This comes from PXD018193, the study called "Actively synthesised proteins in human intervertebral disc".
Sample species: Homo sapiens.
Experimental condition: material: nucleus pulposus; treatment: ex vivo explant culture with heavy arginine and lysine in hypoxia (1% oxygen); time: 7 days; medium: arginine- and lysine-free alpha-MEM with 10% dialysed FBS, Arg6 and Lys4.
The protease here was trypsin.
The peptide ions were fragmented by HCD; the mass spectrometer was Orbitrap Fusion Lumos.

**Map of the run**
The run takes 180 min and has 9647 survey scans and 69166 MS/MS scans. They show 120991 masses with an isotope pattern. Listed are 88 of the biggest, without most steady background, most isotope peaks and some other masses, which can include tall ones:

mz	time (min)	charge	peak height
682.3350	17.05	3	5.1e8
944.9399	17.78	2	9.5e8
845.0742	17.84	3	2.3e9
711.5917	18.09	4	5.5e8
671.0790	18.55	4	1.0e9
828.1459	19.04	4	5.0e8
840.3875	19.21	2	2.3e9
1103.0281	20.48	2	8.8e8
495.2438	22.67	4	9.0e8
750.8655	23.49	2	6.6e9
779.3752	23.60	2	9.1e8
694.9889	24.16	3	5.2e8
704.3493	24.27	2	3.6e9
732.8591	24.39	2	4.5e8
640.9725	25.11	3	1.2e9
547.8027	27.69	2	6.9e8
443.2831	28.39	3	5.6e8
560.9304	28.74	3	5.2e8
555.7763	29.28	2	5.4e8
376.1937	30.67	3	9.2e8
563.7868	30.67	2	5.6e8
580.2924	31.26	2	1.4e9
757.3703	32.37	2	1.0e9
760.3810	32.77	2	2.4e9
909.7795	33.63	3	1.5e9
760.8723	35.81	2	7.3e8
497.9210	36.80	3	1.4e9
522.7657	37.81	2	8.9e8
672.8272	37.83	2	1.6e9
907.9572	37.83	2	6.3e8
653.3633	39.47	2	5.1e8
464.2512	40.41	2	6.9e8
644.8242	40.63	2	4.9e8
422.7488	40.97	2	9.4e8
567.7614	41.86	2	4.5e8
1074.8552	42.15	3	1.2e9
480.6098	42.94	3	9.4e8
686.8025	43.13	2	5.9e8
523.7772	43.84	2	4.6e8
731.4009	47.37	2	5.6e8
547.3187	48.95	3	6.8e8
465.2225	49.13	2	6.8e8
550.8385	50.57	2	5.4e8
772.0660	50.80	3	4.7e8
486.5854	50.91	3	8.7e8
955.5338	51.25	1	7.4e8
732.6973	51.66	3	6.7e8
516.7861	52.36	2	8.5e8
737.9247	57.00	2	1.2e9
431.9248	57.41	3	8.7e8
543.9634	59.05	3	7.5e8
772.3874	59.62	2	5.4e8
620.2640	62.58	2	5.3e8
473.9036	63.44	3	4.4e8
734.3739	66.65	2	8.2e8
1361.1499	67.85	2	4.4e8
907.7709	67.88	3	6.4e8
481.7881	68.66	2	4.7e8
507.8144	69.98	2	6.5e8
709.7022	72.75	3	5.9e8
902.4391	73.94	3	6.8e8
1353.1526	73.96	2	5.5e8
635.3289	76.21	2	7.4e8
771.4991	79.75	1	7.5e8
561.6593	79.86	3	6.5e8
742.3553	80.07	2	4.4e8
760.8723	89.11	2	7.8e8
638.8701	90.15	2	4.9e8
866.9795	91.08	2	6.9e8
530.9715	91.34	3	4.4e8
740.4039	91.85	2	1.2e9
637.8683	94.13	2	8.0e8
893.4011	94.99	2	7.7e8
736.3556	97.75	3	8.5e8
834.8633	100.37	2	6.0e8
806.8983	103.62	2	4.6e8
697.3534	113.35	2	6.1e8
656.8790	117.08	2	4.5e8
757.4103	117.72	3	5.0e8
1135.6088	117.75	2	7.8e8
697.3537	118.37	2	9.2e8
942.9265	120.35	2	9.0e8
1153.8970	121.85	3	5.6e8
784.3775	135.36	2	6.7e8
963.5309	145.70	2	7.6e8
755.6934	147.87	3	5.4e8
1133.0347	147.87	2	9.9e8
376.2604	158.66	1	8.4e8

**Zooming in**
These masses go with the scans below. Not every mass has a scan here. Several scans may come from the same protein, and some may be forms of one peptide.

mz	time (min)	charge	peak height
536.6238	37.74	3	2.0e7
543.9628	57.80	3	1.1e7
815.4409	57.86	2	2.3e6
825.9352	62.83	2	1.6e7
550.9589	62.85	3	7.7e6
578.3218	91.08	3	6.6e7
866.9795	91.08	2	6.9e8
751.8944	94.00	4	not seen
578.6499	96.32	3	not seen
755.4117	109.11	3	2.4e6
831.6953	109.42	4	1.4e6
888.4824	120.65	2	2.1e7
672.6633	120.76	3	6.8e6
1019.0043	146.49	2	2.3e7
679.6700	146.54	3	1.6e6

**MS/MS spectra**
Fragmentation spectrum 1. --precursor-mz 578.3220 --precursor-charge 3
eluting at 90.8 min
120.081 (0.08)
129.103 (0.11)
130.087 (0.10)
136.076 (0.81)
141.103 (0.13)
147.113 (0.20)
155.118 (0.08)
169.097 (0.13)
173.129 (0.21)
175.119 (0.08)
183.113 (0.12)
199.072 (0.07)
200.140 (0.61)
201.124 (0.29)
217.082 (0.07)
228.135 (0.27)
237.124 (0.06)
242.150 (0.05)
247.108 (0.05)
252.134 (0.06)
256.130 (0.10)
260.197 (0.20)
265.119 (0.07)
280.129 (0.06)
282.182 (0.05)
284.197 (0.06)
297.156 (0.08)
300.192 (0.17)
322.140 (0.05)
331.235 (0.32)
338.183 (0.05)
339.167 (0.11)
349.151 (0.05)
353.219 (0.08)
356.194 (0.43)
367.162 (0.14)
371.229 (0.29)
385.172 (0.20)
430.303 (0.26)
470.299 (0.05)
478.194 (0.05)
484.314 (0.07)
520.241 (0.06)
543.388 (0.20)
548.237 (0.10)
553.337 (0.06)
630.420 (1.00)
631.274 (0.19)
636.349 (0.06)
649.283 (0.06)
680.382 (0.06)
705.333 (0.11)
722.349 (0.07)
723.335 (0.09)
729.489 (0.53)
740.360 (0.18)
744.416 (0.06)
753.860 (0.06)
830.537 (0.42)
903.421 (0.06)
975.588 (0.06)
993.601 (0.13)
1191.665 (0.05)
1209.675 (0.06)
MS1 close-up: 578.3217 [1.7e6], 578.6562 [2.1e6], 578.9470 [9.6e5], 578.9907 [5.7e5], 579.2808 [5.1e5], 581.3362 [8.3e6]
Peak labels: 129.10 = y1-H2O | 130.09 = y1-NH3 | 136.08 = immonium Y | 141.10 = internal PA-CO | 147.11 = y1 | 169.10 = internal PA | 173.13 = internal TV-CO | 183.11 = internal TV-H2O | 199.07 = internal SE-H2O | 200.14 = a2 | 201.12 = internal TV | 217.08 = internal SE | 228.14 = b2 | 237.12 = internal YT-CO | 242.15 = internal LQ | 247.11 = internal YT-H2O | 256.13 = internal PAS | 260.20 = y2 | 265.12 = internal YT | 282.18 = internal VSL-H2O | 284.20 = internal LVA | 297.16 = internal QPA | 300.19 = internal VSL | 331.24 = y3 | 338.18 = b3-H2O | 339.17 = b3-NH3 | 356.19 = b3 | 371.23 = internal SLVA | 385.17 = internal PASE | 430.30 = y4 | 543.39 = y5 | 548.24 = internal PASEY | 630.42 = y6 | 649.28 = internal PASEYT | 680.38 = y13-H2O^2+ | 722.35 = b7-H2O | 723.34 = b7-NH3 | 729.49 = y7 | 740.36 = b7 | 744.42 = y14-H2O^2+ | 830.54 = y8 | 903.42 = b8 | 975.59 = y9-H2O | 993.60 = y9 | 1191.67 = y11-H2O | 1209.68 = y11
Best hit: NLQPASEYTVSLVAIK
Probability correct: 99%
Alternative assignments: nothing close
Source protein: Fibronectin (FN1, P02751)

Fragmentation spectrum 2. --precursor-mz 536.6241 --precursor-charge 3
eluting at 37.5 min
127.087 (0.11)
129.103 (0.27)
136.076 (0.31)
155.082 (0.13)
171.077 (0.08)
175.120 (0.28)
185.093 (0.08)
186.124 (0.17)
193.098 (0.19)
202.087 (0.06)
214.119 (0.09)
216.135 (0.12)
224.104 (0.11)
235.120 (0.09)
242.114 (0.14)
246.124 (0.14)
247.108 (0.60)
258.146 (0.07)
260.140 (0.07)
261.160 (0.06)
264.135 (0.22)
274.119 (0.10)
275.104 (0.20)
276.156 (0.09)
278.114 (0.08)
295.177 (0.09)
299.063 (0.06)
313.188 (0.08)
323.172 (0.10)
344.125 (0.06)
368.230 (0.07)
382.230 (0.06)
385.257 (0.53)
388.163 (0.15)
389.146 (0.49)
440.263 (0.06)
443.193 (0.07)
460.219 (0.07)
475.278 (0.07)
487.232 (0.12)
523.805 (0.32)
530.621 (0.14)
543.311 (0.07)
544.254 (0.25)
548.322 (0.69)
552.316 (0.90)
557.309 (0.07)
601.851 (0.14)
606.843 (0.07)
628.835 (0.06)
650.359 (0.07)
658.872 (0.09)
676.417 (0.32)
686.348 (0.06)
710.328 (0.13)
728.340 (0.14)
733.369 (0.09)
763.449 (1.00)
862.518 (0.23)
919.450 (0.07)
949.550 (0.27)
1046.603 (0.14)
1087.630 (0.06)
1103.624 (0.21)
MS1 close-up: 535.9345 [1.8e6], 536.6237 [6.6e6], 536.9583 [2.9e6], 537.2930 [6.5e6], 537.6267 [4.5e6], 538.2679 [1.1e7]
Peak labels: 127.09 = internal GP-CO | 136.08 = immonium Y | 155.08 = internal GP | 175.12 = y1 | 185.09 = internal PS | 186.12 = internal NV-CO | 214.12 = internal NV | 216.14 = internal SK | 224.10 = internal GPS-H2O | 242.11 = internal GPS | 264.14 = a2 | 274.12 = b2-H2O | 275.10 = b2-NH3 | 278.11 = internal YN | 368.23 = y3-NH3 | 382.23 = y6^2+ | 385.26 = y3 | 388.16 = b3-H2O | 389.15 = b3-NH3 | 475.28 = y8^2+ | 487.23 = b4-H2O | 523.81 = y9^2+ | 530.62 = prec-H2O^3+ | 543.31 = y10-H2O^2+ | 544.25 = b5-H2O | 548.32 = y4 | 552.32 = y10^2+ | 601.85 = y11^2+ | 650.36 = y12-NH3^2+ | 658.87 = y12^2+ | 676.42 = y5 | 728.34 = b7-H2O | 763.45 = y6 | 862.52 = y7 | 949.55 = y8 | 1046.60 = y9 | 1103.62 = y10
Best hit: QYNVGPSVSKYPLR
Probability correct: 99%
Alternative assignments: nothing close
Source protein: Fibronectin (FN1, P02751)

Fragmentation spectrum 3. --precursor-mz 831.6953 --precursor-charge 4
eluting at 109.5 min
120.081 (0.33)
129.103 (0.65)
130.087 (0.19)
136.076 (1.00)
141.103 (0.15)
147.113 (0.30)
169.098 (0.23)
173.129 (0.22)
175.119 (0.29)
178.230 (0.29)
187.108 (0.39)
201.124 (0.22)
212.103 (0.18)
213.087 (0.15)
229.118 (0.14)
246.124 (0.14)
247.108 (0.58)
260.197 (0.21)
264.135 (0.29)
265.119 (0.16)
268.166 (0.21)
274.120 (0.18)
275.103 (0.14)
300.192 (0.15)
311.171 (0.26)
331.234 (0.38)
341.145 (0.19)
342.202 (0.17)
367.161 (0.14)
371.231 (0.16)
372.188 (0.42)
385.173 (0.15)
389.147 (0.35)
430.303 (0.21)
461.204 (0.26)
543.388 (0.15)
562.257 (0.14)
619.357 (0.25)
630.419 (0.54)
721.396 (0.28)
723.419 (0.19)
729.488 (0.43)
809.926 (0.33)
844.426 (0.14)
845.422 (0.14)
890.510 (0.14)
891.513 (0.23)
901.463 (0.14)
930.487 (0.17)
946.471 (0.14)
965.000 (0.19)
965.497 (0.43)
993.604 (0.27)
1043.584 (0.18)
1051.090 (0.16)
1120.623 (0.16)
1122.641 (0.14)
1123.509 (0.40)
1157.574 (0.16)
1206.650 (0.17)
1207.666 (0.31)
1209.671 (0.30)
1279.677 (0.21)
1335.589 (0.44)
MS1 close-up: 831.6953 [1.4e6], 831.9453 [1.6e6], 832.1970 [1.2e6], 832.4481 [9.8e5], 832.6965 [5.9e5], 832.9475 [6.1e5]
Relative to scan 1, the neutral mass is about 1590.81 Da heavier. Shared peaks include that scan's y2, y3, y4, y5, y6, y7, y9 and y11.
Peak labels: 129.10 = y1-H2O | 130.09 = y1-NH3 | 136.08 = immonium Y | 147.11 = y1 | 260.20 = y2 | 264.14 = a2 | 274.12 = b2-H2O | 275.10 = b2-NH3 | 300.19 = internal VSL | 331.23 = y3 | 371.23 = internal SLVA | 385.17 = internal Q[Deamidated]PAS | 389.15 = b3-NH3 | 430.30 = y4 | 543.39 = y5 | 630.42 = y6 | 729.49 = y7 | 844.43 = b15-NH3^2+ | 845.42 = b8 | 965.00 = b17-H2O^2+ | 965.50 = b26^3+ | 993.60 = y9 | 1051.09 = y19^2+ | 1122.64 = y10 | 1157.57 = b21-NH3^2+ | 1209.67 = y11
Best hit: QYNVGPSVSKYPLRN[Deamidated]LQ[Deamidated]PASEYTVSLVAIK
Probability correct: 60%
Alternative assignments: QYNVGPSVSKYPLR[Deamidated]N[Deamidated]LQPASEYTVSLVAIK (confidence 5%); something unlisted (confidence 35%)
The fragments leave the site open.
Source protein: Fibronectin (FN1, P02751), if the peptide is right

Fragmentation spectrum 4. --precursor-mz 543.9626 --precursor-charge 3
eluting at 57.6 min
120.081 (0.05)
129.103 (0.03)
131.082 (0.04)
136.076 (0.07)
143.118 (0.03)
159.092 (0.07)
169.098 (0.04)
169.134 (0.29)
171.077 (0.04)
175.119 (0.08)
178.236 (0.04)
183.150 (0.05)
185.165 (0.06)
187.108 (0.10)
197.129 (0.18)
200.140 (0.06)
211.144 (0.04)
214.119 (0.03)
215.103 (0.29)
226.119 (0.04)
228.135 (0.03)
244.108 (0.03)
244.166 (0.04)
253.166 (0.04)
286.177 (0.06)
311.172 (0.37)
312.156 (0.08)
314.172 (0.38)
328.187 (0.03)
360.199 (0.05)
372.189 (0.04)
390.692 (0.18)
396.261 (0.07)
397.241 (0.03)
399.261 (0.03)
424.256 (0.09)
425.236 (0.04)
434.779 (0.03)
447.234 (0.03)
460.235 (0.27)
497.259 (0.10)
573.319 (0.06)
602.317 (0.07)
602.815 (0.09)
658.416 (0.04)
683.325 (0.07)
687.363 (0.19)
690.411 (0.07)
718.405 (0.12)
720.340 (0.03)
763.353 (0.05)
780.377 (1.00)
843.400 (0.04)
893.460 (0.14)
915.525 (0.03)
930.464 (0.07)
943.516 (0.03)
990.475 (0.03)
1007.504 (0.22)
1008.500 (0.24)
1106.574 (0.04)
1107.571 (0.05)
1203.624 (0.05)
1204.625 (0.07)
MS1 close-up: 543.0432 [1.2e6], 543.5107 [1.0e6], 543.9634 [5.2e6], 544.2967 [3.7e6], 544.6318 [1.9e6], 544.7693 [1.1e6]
Peak labels: 169.13 = internal PV-CO | 175.12 = y1 | 183.15 = internal IP-CO | 187.11 = a2 | 197.13 = internal PV | 200.14 = internal NL-CO | 211.14 = internal IP | 214.12 = internal VN | 215.10 = b2 | 228.14 = internal NL | 286.18 = a3 | 311.17 = internal PVN | 314.17 = b3 | 328.19 = internal DVI | 360.20 = y3 | 390.69 = y7^2+ | 424.26 = internal IPVN | 447.23 = y8^2+ | 497.26 = y4 | 602.32 = y11^2+ | 602.82 = y11^2+ 13C | 683.33 = y6 | 763.35 = y7-NH3 | 780.38 = y7 | 893.46 = y8 | 990.48 = y9-NH3 | 1007.50 = y9 | 1008.50 = y9 13C | 1106.57 = y10 | 1107.57 = y10 13C | 1203.62 = y11 | 1204.63 = y11 13C
Best hit: VDVIPVNLPGEHGQR
Probability correct: 99%
Alternative assignments: nothing close
Source protein: Fibronectin (FN1, P02751)

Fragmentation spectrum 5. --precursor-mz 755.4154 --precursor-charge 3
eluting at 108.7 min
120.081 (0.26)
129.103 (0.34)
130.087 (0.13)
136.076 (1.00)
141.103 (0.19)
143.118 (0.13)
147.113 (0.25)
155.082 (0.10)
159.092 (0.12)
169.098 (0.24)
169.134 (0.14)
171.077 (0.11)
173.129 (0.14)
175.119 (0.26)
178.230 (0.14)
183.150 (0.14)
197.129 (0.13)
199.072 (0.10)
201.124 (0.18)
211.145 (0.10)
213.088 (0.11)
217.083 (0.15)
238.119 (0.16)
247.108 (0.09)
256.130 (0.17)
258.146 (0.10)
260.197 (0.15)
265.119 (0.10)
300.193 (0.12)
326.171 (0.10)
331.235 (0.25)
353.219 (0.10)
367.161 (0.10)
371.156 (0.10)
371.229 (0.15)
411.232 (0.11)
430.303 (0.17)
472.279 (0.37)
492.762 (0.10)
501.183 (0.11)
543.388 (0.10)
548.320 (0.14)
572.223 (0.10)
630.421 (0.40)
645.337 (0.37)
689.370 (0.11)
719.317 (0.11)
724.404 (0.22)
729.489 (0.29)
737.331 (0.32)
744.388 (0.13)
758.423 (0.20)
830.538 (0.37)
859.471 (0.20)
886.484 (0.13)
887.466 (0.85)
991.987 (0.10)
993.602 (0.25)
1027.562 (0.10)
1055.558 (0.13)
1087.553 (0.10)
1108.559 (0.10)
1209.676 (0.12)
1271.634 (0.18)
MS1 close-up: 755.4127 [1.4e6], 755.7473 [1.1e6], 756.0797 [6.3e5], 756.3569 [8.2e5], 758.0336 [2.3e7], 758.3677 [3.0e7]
Against scan 1, this peptide measures about 531.28 Da heavier. Shared peaks include that scan's y3, y4, y5, y6, y7, y8, y9 and y11. Shifted by that mass: that scan's b3 to 887.47 (b7 here), b7 to 1271.63 (b11 here).
Peak labels: 129.10 = y1-H2O | 130.09 = y1-NH3 | 136.08 = immonium Y | 141.10 = internal PA-CO | 147.11 = y1 | 169.10 = internal PA | 173.13 = internal TV-CO | 183.15 = internal PL-CO | 199.07 = internal SE-H2O | 201.12 = internal TV | 211.15 = internal PL | 217.08 = internal SE | 238.12 = internal PAS-H2O | 247.11 = internal YT-H2O | 256.13 = internal PAS | 260.20 = y2 | 265.12 = internal YT | 300.19 = internal VSL | 331.24 = y3 | 371.23 = internal SLVA | 430.30 = y4 | 492.76 = b8^2+ | 543.39 = y5 | 630.42 = y6 | 645.34 = b5 | 724.40 = internal PLRN[Deamidated]LQ[Deamidated] | 729.49 = y7 | 758.42 = b6 | 830.54 = y8 | 859.47 = a7 | 887.47 = b7 | 993.60 = y9 | 1027.56 = a9 | 1055.56 = b9 | 1209.68 = y11 | 1271.63 = b11
Best hit: YPLRN[Deamidated]LQ[Deamidated]PASEYTVSLVAIK
Probability correct: 98%
Alternative assignments: nothing close
Source protein: Fibronectin (FN1, P02751)

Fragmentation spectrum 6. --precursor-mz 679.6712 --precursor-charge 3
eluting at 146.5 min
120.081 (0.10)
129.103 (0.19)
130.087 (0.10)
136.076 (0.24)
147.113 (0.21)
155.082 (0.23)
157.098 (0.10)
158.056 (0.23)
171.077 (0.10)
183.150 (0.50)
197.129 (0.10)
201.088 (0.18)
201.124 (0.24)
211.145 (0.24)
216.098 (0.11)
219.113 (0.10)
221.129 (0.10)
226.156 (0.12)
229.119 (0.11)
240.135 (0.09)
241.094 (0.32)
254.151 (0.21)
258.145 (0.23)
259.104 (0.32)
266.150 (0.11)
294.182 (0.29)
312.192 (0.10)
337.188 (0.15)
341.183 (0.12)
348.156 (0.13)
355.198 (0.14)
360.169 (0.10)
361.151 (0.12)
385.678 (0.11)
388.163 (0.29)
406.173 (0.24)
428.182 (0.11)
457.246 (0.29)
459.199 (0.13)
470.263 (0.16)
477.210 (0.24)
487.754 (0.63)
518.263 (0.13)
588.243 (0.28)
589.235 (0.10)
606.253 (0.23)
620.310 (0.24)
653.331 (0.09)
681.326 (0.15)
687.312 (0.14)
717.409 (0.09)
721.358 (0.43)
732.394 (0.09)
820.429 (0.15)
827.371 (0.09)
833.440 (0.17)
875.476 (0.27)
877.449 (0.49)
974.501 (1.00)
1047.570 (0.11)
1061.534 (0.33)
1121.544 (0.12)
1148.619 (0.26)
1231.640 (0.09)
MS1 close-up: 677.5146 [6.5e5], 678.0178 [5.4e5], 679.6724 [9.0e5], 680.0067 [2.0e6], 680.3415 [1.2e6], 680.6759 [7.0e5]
Peak labels: 120.08 = immonium F | 129.10 = y1-H2O | 130.09 = y1-NH3 | 136.08 = immonium Y | 147.11 = y1 | 155.08 = internal PG | 157.10 = internal GV | 158.06 = b1 | 201.09 = internal AE | 201.12 = internal VT | 219.11 = internal FA | 229.12 = internal EV | 240.14 = internal VTG-H2O | 241.09 = b2-H2O | 254.15 = internal PGV | 258.15 = internal VTG | 259.10 = b2 | 294.18 = y2 | 341.18 = internal SPGV | 348.16 = internal FAE | 355.20 = internal GLSP | 388.16 = b3-H2O | 406.17 = b3 | 428.18 = internal TYY | 457.25 = y3 | 459.20 = b4-H2O | 477.21 = b4 | 487.75 = y8^2+ | 518.26 = internal PGVTY | 588.24 = b5-H2O | 606.25 = b5 | 620.31 = y4 | 681.33 = internal PGVTYY | 687.31 = b6-H2O | 721.36 = y5 | 820.43 = y6 | 877.45 = y7 | 974.50 = y8 | 1061.53 = y9 | 1231.64 = y11
Best hit: [Carbamyl]-NTFAEVTGLSPGVTYYFK
Probability correct: 90%
Alternative assignments: nothing close
Source protein: Fibronectin (FN1, P02751)

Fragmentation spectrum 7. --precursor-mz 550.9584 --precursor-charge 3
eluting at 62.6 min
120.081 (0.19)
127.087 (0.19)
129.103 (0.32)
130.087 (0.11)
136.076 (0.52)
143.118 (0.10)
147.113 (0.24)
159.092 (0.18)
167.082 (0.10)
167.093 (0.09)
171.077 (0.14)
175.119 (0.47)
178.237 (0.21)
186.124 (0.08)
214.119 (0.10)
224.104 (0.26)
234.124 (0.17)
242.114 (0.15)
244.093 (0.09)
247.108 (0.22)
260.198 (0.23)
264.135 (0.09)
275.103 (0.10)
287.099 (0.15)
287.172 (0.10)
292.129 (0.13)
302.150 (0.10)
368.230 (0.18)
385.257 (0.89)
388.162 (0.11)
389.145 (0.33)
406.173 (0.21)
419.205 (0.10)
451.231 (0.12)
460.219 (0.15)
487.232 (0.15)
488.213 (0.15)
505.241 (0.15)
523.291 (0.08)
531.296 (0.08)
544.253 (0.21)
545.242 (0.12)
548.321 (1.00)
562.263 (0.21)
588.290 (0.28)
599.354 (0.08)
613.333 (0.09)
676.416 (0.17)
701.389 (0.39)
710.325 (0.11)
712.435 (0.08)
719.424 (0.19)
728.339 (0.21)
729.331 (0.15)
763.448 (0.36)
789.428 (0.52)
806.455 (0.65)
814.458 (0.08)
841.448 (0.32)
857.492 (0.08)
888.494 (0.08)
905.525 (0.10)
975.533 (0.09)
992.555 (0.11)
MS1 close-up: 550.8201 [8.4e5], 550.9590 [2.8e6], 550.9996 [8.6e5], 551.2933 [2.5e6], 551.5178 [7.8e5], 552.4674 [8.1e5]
Compared with scan 2, the neutral mass is about 43.00 Da heavier. Recurring here: scan 2's y1, y3 and y4. Moved by the same mass: scan 2's y5 to 719.42, y6 to 806.46, y7 to 905.53, y8 to 992.56.
Peak labels: 136.08 = immonium Y | 175.12 = y1 | 186.12 = internal NV-CO | 214.12 = internal NV | 224.10 = internal GPS-H2O | 242.11 = internal GPS | 264.14 = a2 | 275.10 = b2-NH3 | 292.13 = b2 | 368.23 = y3-NH3 | 385.26 = y3 | 388.16 = b3-H2O | 389.15 = b3-NH3 | 406.17 = b3 | 487.23 = b4-H2O | 488.21 = b4-NH3 | 505.24 = b4 | 531.30 = y4-NH3 | 544.25 = b5-H2O | 545.24 = b5-NH3 | 548.32 = y4 | 562.26 = b5 | 719.42 = y5 | 728.34 = b7-H2O | 789.43 = y6-NH3 | 806.46 = y6 | 888.49 = y7-NH3 | 905.53 = y7 | 975.53 = y8-NH3 | 992.56 = y8
Best hit: QYNVGPSVSK[Carbamyl]YPLR
Probability correct: 90%
Alternative assignments: nothing close
Source protein: Fibronectin (FN1, P02751)

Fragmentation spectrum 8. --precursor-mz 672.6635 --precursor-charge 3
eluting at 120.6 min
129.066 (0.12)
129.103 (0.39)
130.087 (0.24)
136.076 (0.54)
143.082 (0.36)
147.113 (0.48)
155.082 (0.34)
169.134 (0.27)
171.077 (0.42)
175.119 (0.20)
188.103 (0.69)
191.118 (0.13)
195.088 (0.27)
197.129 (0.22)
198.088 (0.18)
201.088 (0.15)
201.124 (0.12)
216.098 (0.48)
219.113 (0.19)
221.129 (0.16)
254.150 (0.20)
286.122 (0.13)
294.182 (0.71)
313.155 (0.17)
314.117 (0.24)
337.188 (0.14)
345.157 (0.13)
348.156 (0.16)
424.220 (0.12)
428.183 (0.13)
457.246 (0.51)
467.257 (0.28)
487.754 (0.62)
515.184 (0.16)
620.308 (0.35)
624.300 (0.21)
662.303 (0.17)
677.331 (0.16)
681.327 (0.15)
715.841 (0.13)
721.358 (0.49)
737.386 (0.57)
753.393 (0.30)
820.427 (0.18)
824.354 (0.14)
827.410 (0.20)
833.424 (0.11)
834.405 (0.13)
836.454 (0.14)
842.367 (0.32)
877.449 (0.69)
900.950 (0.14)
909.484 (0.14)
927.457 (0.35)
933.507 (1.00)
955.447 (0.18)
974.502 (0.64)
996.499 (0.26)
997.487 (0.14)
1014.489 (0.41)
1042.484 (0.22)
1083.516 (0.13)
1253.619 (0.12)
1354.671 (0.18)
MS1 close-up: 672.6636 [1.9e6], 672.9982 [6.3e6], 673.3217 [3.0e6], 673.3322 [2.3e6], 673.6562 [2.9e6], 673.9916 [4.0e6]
Peak labels: -
Best hit: unidentified

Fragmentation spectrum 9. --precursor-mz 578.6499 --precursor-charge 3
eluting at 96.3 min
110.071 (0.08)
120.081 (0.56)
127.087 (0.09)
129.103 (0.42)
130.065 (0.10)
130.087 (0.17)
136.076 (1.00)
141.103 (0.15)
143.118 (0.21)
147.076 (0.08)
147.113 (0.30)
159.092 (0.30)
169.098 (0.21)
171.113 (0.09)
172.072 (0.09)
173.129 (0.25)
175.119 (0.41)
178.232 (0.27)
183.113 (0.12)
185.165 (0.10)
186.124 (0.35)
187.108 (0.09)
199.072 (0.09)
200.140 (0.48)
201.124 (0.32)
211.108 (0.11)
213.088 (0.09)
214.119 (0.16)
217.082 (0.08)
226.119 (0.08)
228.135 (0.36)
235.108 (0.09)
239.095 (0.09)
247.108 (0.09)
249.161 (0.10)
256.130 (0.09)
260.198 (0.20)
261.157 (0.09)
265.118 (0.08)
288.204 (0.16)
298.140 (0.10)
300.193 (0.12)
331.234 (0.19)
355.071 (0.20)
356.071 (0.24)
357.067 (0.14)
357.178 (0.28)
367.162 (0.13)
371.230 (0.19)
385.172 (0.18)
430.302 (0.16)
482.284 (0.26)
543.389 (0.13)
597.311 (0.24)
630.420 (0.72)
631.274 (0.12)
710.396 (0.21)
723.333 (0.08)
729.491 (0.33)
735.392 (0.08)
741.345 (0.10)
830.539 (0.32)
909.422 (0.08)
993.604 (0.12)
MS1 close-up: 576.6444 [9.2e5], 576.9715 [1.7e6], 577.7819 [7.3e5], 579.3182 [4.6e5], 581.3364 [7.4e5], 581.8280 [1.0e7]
Against scan 1, this peptide measures about 0.98 Da heavier. The peaks in common include that scan's y2, y3, y4, y5, y6, y7, y8 and y9. Shifted by that mass: scan 1's b3 to 357.18, b7 to 741.35.
Peak labels: 129.10 = y1-H2O | 130.09 = y1-NH3 | 136.08 = immonium Y | 147.11 = y1 | 200.14 = a2 | 211.11 = b2-NH3 | 228.14 = b2 | 256.13 = internal PAS | 260.20 = y2 | 298.14 = internal Q[Deamidated]PA | 300.19 = internal VSL | 331.23 = y3 | 357.18 = b3 | 371.23 = internal SLVA | 385.17 = internal Q[Deamidated]PAS | 430.30 = y4 | 543.39 = y5 | 630.42 = y6 | 723.33 = b7-H2O | 729.49 = y7 | 741.35 = b7 | 830.54 = y8 | 993.60 = y9
Best hit: NLQ[Deamidated]PASEYTVSLVAIK
Probability correct: 95%
Alternative assignments: nothing close
Source protein: Fibronectin (FN1, P02751)

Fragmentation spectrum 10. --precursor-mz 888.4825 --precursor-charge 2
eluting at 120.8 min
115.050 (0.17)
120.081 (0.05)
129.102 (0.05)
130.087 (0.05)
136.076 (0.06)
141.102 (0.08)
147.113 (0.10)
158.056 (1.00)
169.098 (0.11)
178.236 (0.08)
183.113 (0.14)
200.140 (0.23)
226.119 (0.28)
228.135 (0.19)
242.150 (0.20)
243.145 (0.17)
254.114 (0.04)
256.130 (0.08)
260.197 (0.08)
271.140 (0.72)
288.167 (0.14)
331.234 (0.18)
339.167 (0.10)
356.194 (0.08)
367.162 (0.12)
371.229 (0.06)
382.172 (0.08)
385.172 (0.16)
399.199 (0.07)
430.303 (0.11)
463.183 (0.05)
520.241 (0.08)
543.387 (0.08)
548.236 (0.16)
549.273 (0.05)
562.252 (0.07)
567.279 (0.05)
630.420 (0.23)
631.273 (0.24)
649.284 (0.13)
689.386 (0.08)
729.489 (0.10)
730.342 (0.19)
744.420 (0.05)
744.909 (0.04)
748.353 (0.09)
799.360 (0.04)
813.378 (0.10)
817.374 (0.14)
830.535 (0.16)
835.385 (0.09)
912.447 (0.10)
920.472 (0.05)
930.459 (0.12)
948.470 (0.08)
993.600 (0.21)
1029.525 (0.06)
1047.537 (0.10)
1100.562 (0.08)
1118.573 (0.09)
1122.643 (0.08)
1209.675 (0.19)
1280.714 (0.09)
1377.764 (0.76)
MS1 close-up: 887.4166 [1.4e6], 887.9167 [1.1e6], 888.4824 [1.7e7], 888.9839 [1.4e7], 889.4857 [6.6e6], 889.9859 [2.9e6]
Against scan 1, this peptide measures about 43.01 Da heavier. Shared peaks include scan 1's y3, y4, y5, y6, y7, y8, y9 and y11. Moved by the same mass: scan 1's b2 to 271.14, b3 to 399.20.
Peak labels: 129.10 = y1-H2O | 130.09 = y1-NH3 | 136.08 = immonium Y | 141.10 = internal PA-CO | 147.11 = y1 | 158.06 = b1 | 169.10 = internal PA | 226.12 = internal QP | 242.15 = internal LQ | 243.15 = a2 | 254.11 = b2-NH3 | 256.13 = internal PAS | 260.20 = y2 | 271.14 = b2 | 331.23 = y3 | 371.23 = internal SLVA | 382.17 = b3-NH3 | 385.17 = internal PASE | 399.20 = b3 | 430.30 = y4 | 543.39 = y5 | 548.24 = internal PASEY | 630.42 = y6 | 649.28 = internal PASEYT | 689.39 = y13^2+ | 729.49 = y7 | 744.91 = y14-NH3^2+ | 830.54 = y8 | 993.60 = y9 | 1122.64 = y10 | 1209.68 = y11 | 1280.71 = y12 | 1377.76 = y13
Best hit: [Carbamyl]-NLQPASEYTVSLVAIK
Probability correct: 85%
Alternative assignments: something unlisted (confidence 15%)
Source protein: Fibronectin (FN1, P02751)

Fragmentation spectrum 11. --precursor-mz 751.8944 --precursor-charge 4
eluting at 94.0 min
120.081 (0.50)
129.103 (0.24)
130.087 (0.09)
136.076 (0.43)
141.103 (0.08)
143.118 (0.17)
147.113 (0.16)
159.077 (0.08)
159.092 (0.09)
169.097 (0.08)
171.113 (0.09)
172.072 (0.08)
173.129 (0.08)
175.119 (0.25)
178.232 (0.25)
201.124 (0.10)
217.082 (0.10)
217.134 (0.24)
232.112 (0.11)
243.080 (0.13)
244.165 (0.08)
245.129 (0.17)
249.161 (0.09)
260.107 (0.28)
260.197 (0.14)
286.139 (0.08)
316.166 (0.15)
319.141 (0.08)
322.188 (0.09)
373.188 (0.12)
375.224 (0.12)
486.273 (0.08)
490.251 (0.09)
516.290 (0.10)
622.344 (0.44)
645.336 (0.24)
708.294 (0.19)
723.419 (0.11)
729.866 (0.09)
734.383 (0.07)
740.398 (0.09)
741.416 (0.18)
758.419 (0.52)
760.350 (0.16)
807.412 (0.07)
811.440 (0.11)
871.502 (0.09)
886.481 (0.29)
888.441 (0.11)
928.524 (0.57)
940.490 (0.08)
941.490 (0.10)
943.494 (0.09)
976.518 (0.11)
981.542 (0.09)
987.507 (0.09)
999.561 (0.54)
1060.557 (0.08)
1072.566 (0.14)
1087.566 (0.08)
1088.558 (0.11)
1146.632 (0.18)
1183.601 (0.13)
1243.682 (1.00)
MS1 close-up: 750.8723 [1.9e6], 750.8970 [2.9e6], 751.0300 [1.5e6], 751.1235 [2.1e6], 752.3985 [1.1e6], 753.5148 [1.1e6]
Against scan 5, the neutral mass is about 740.32 Da heavier. Recurring here: scan 5's b5, b6 and y1.
Peak labels: 129.10 = y1-H2O | 130.09 = y1-NH3 | 136.08 = immonium Y | 147.11 = y1 | 244.17 = y2 | 286.14 = y5-NH3^2+ | 645.34 = b5 | 723.42 = internal PLRN[Deamidated]LQ | 758.42 = b6 | 760.35 = y7 | 886.48 = b7 | 888.44 = y8 | 1072.57 = y10
Best hit: YPLRN[Deamidated]LQPASEYTVSLVAIKGN[Deamidated]QESPK
Probability correct: 60%
Alternative assignments: YPLRN[Deamidated]LQPASEYTVSLVAIKGNQ[Deamidated]ESPK (confidence 30%); something unlisted (confidence 10%)
The fragments leave the site open.
Source protein: Fibronectin (FN1, P02751)

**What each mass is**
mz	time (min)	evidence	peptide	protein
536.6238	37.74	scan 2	QYNVGPSVSKYPLR	FN1
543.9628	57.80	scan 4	VDVIPVNLPGEHGQR	FN1
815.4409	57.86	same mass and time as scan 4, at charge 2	VDVIPVNLPGEHGQR	FN1
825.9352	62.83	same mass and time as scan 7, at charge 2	QYNVGPSVSK[Carbamyl]YPLR	FN1
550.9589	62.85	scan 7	QYNVGPSVSK[Carbamyl]YPLR	FN1
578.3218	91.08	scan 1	NLQPASEYTVSLVAIK	FN1
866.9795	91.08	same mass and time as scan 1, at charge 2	NLQPASEYTVSLVAIK	FN1
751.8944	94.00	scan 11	YPLRN[Deamidated]LQPASEYTVSLVAIKGN[Deamidated]QESPK (site uncertain)	FN1
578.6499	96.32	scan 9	NLQ[Deamidated]PASEYTVSLVAIK	FN1
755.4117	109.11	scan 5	YPLRN[Deamidated]LQ[Deamidated]PASEYTVSLVAIK	FN1
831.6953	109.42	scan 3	QYNVGPSVSKYPLRN[Deamidated]LQ[Deamidated]PASEYTVSLVAIK (uncertain)	FN1, if the peptide is right
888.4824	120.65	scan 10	[Carbamyl]-NLQPASEYTVSLVAIK	FN1
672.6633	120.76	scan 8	unlabelled	-
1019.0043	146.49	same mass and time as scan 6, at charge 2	[Carbamyl]-NTFAEVTGLSPGVTYYFK	FN1
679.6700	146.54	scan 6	[Carbamyl]-NTFAEVTGLSPGVTYYFK	FN1

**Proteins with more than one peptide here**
- Scans 1, 2, 4, 5, 6, 7, 9, 10 and 11: 6 peptides of Fibronectin (FN1, P02751). These scans cover residues 939-953, 959-976 and 1041-1077 of its 2477 residues. Scan 3 may belong here too.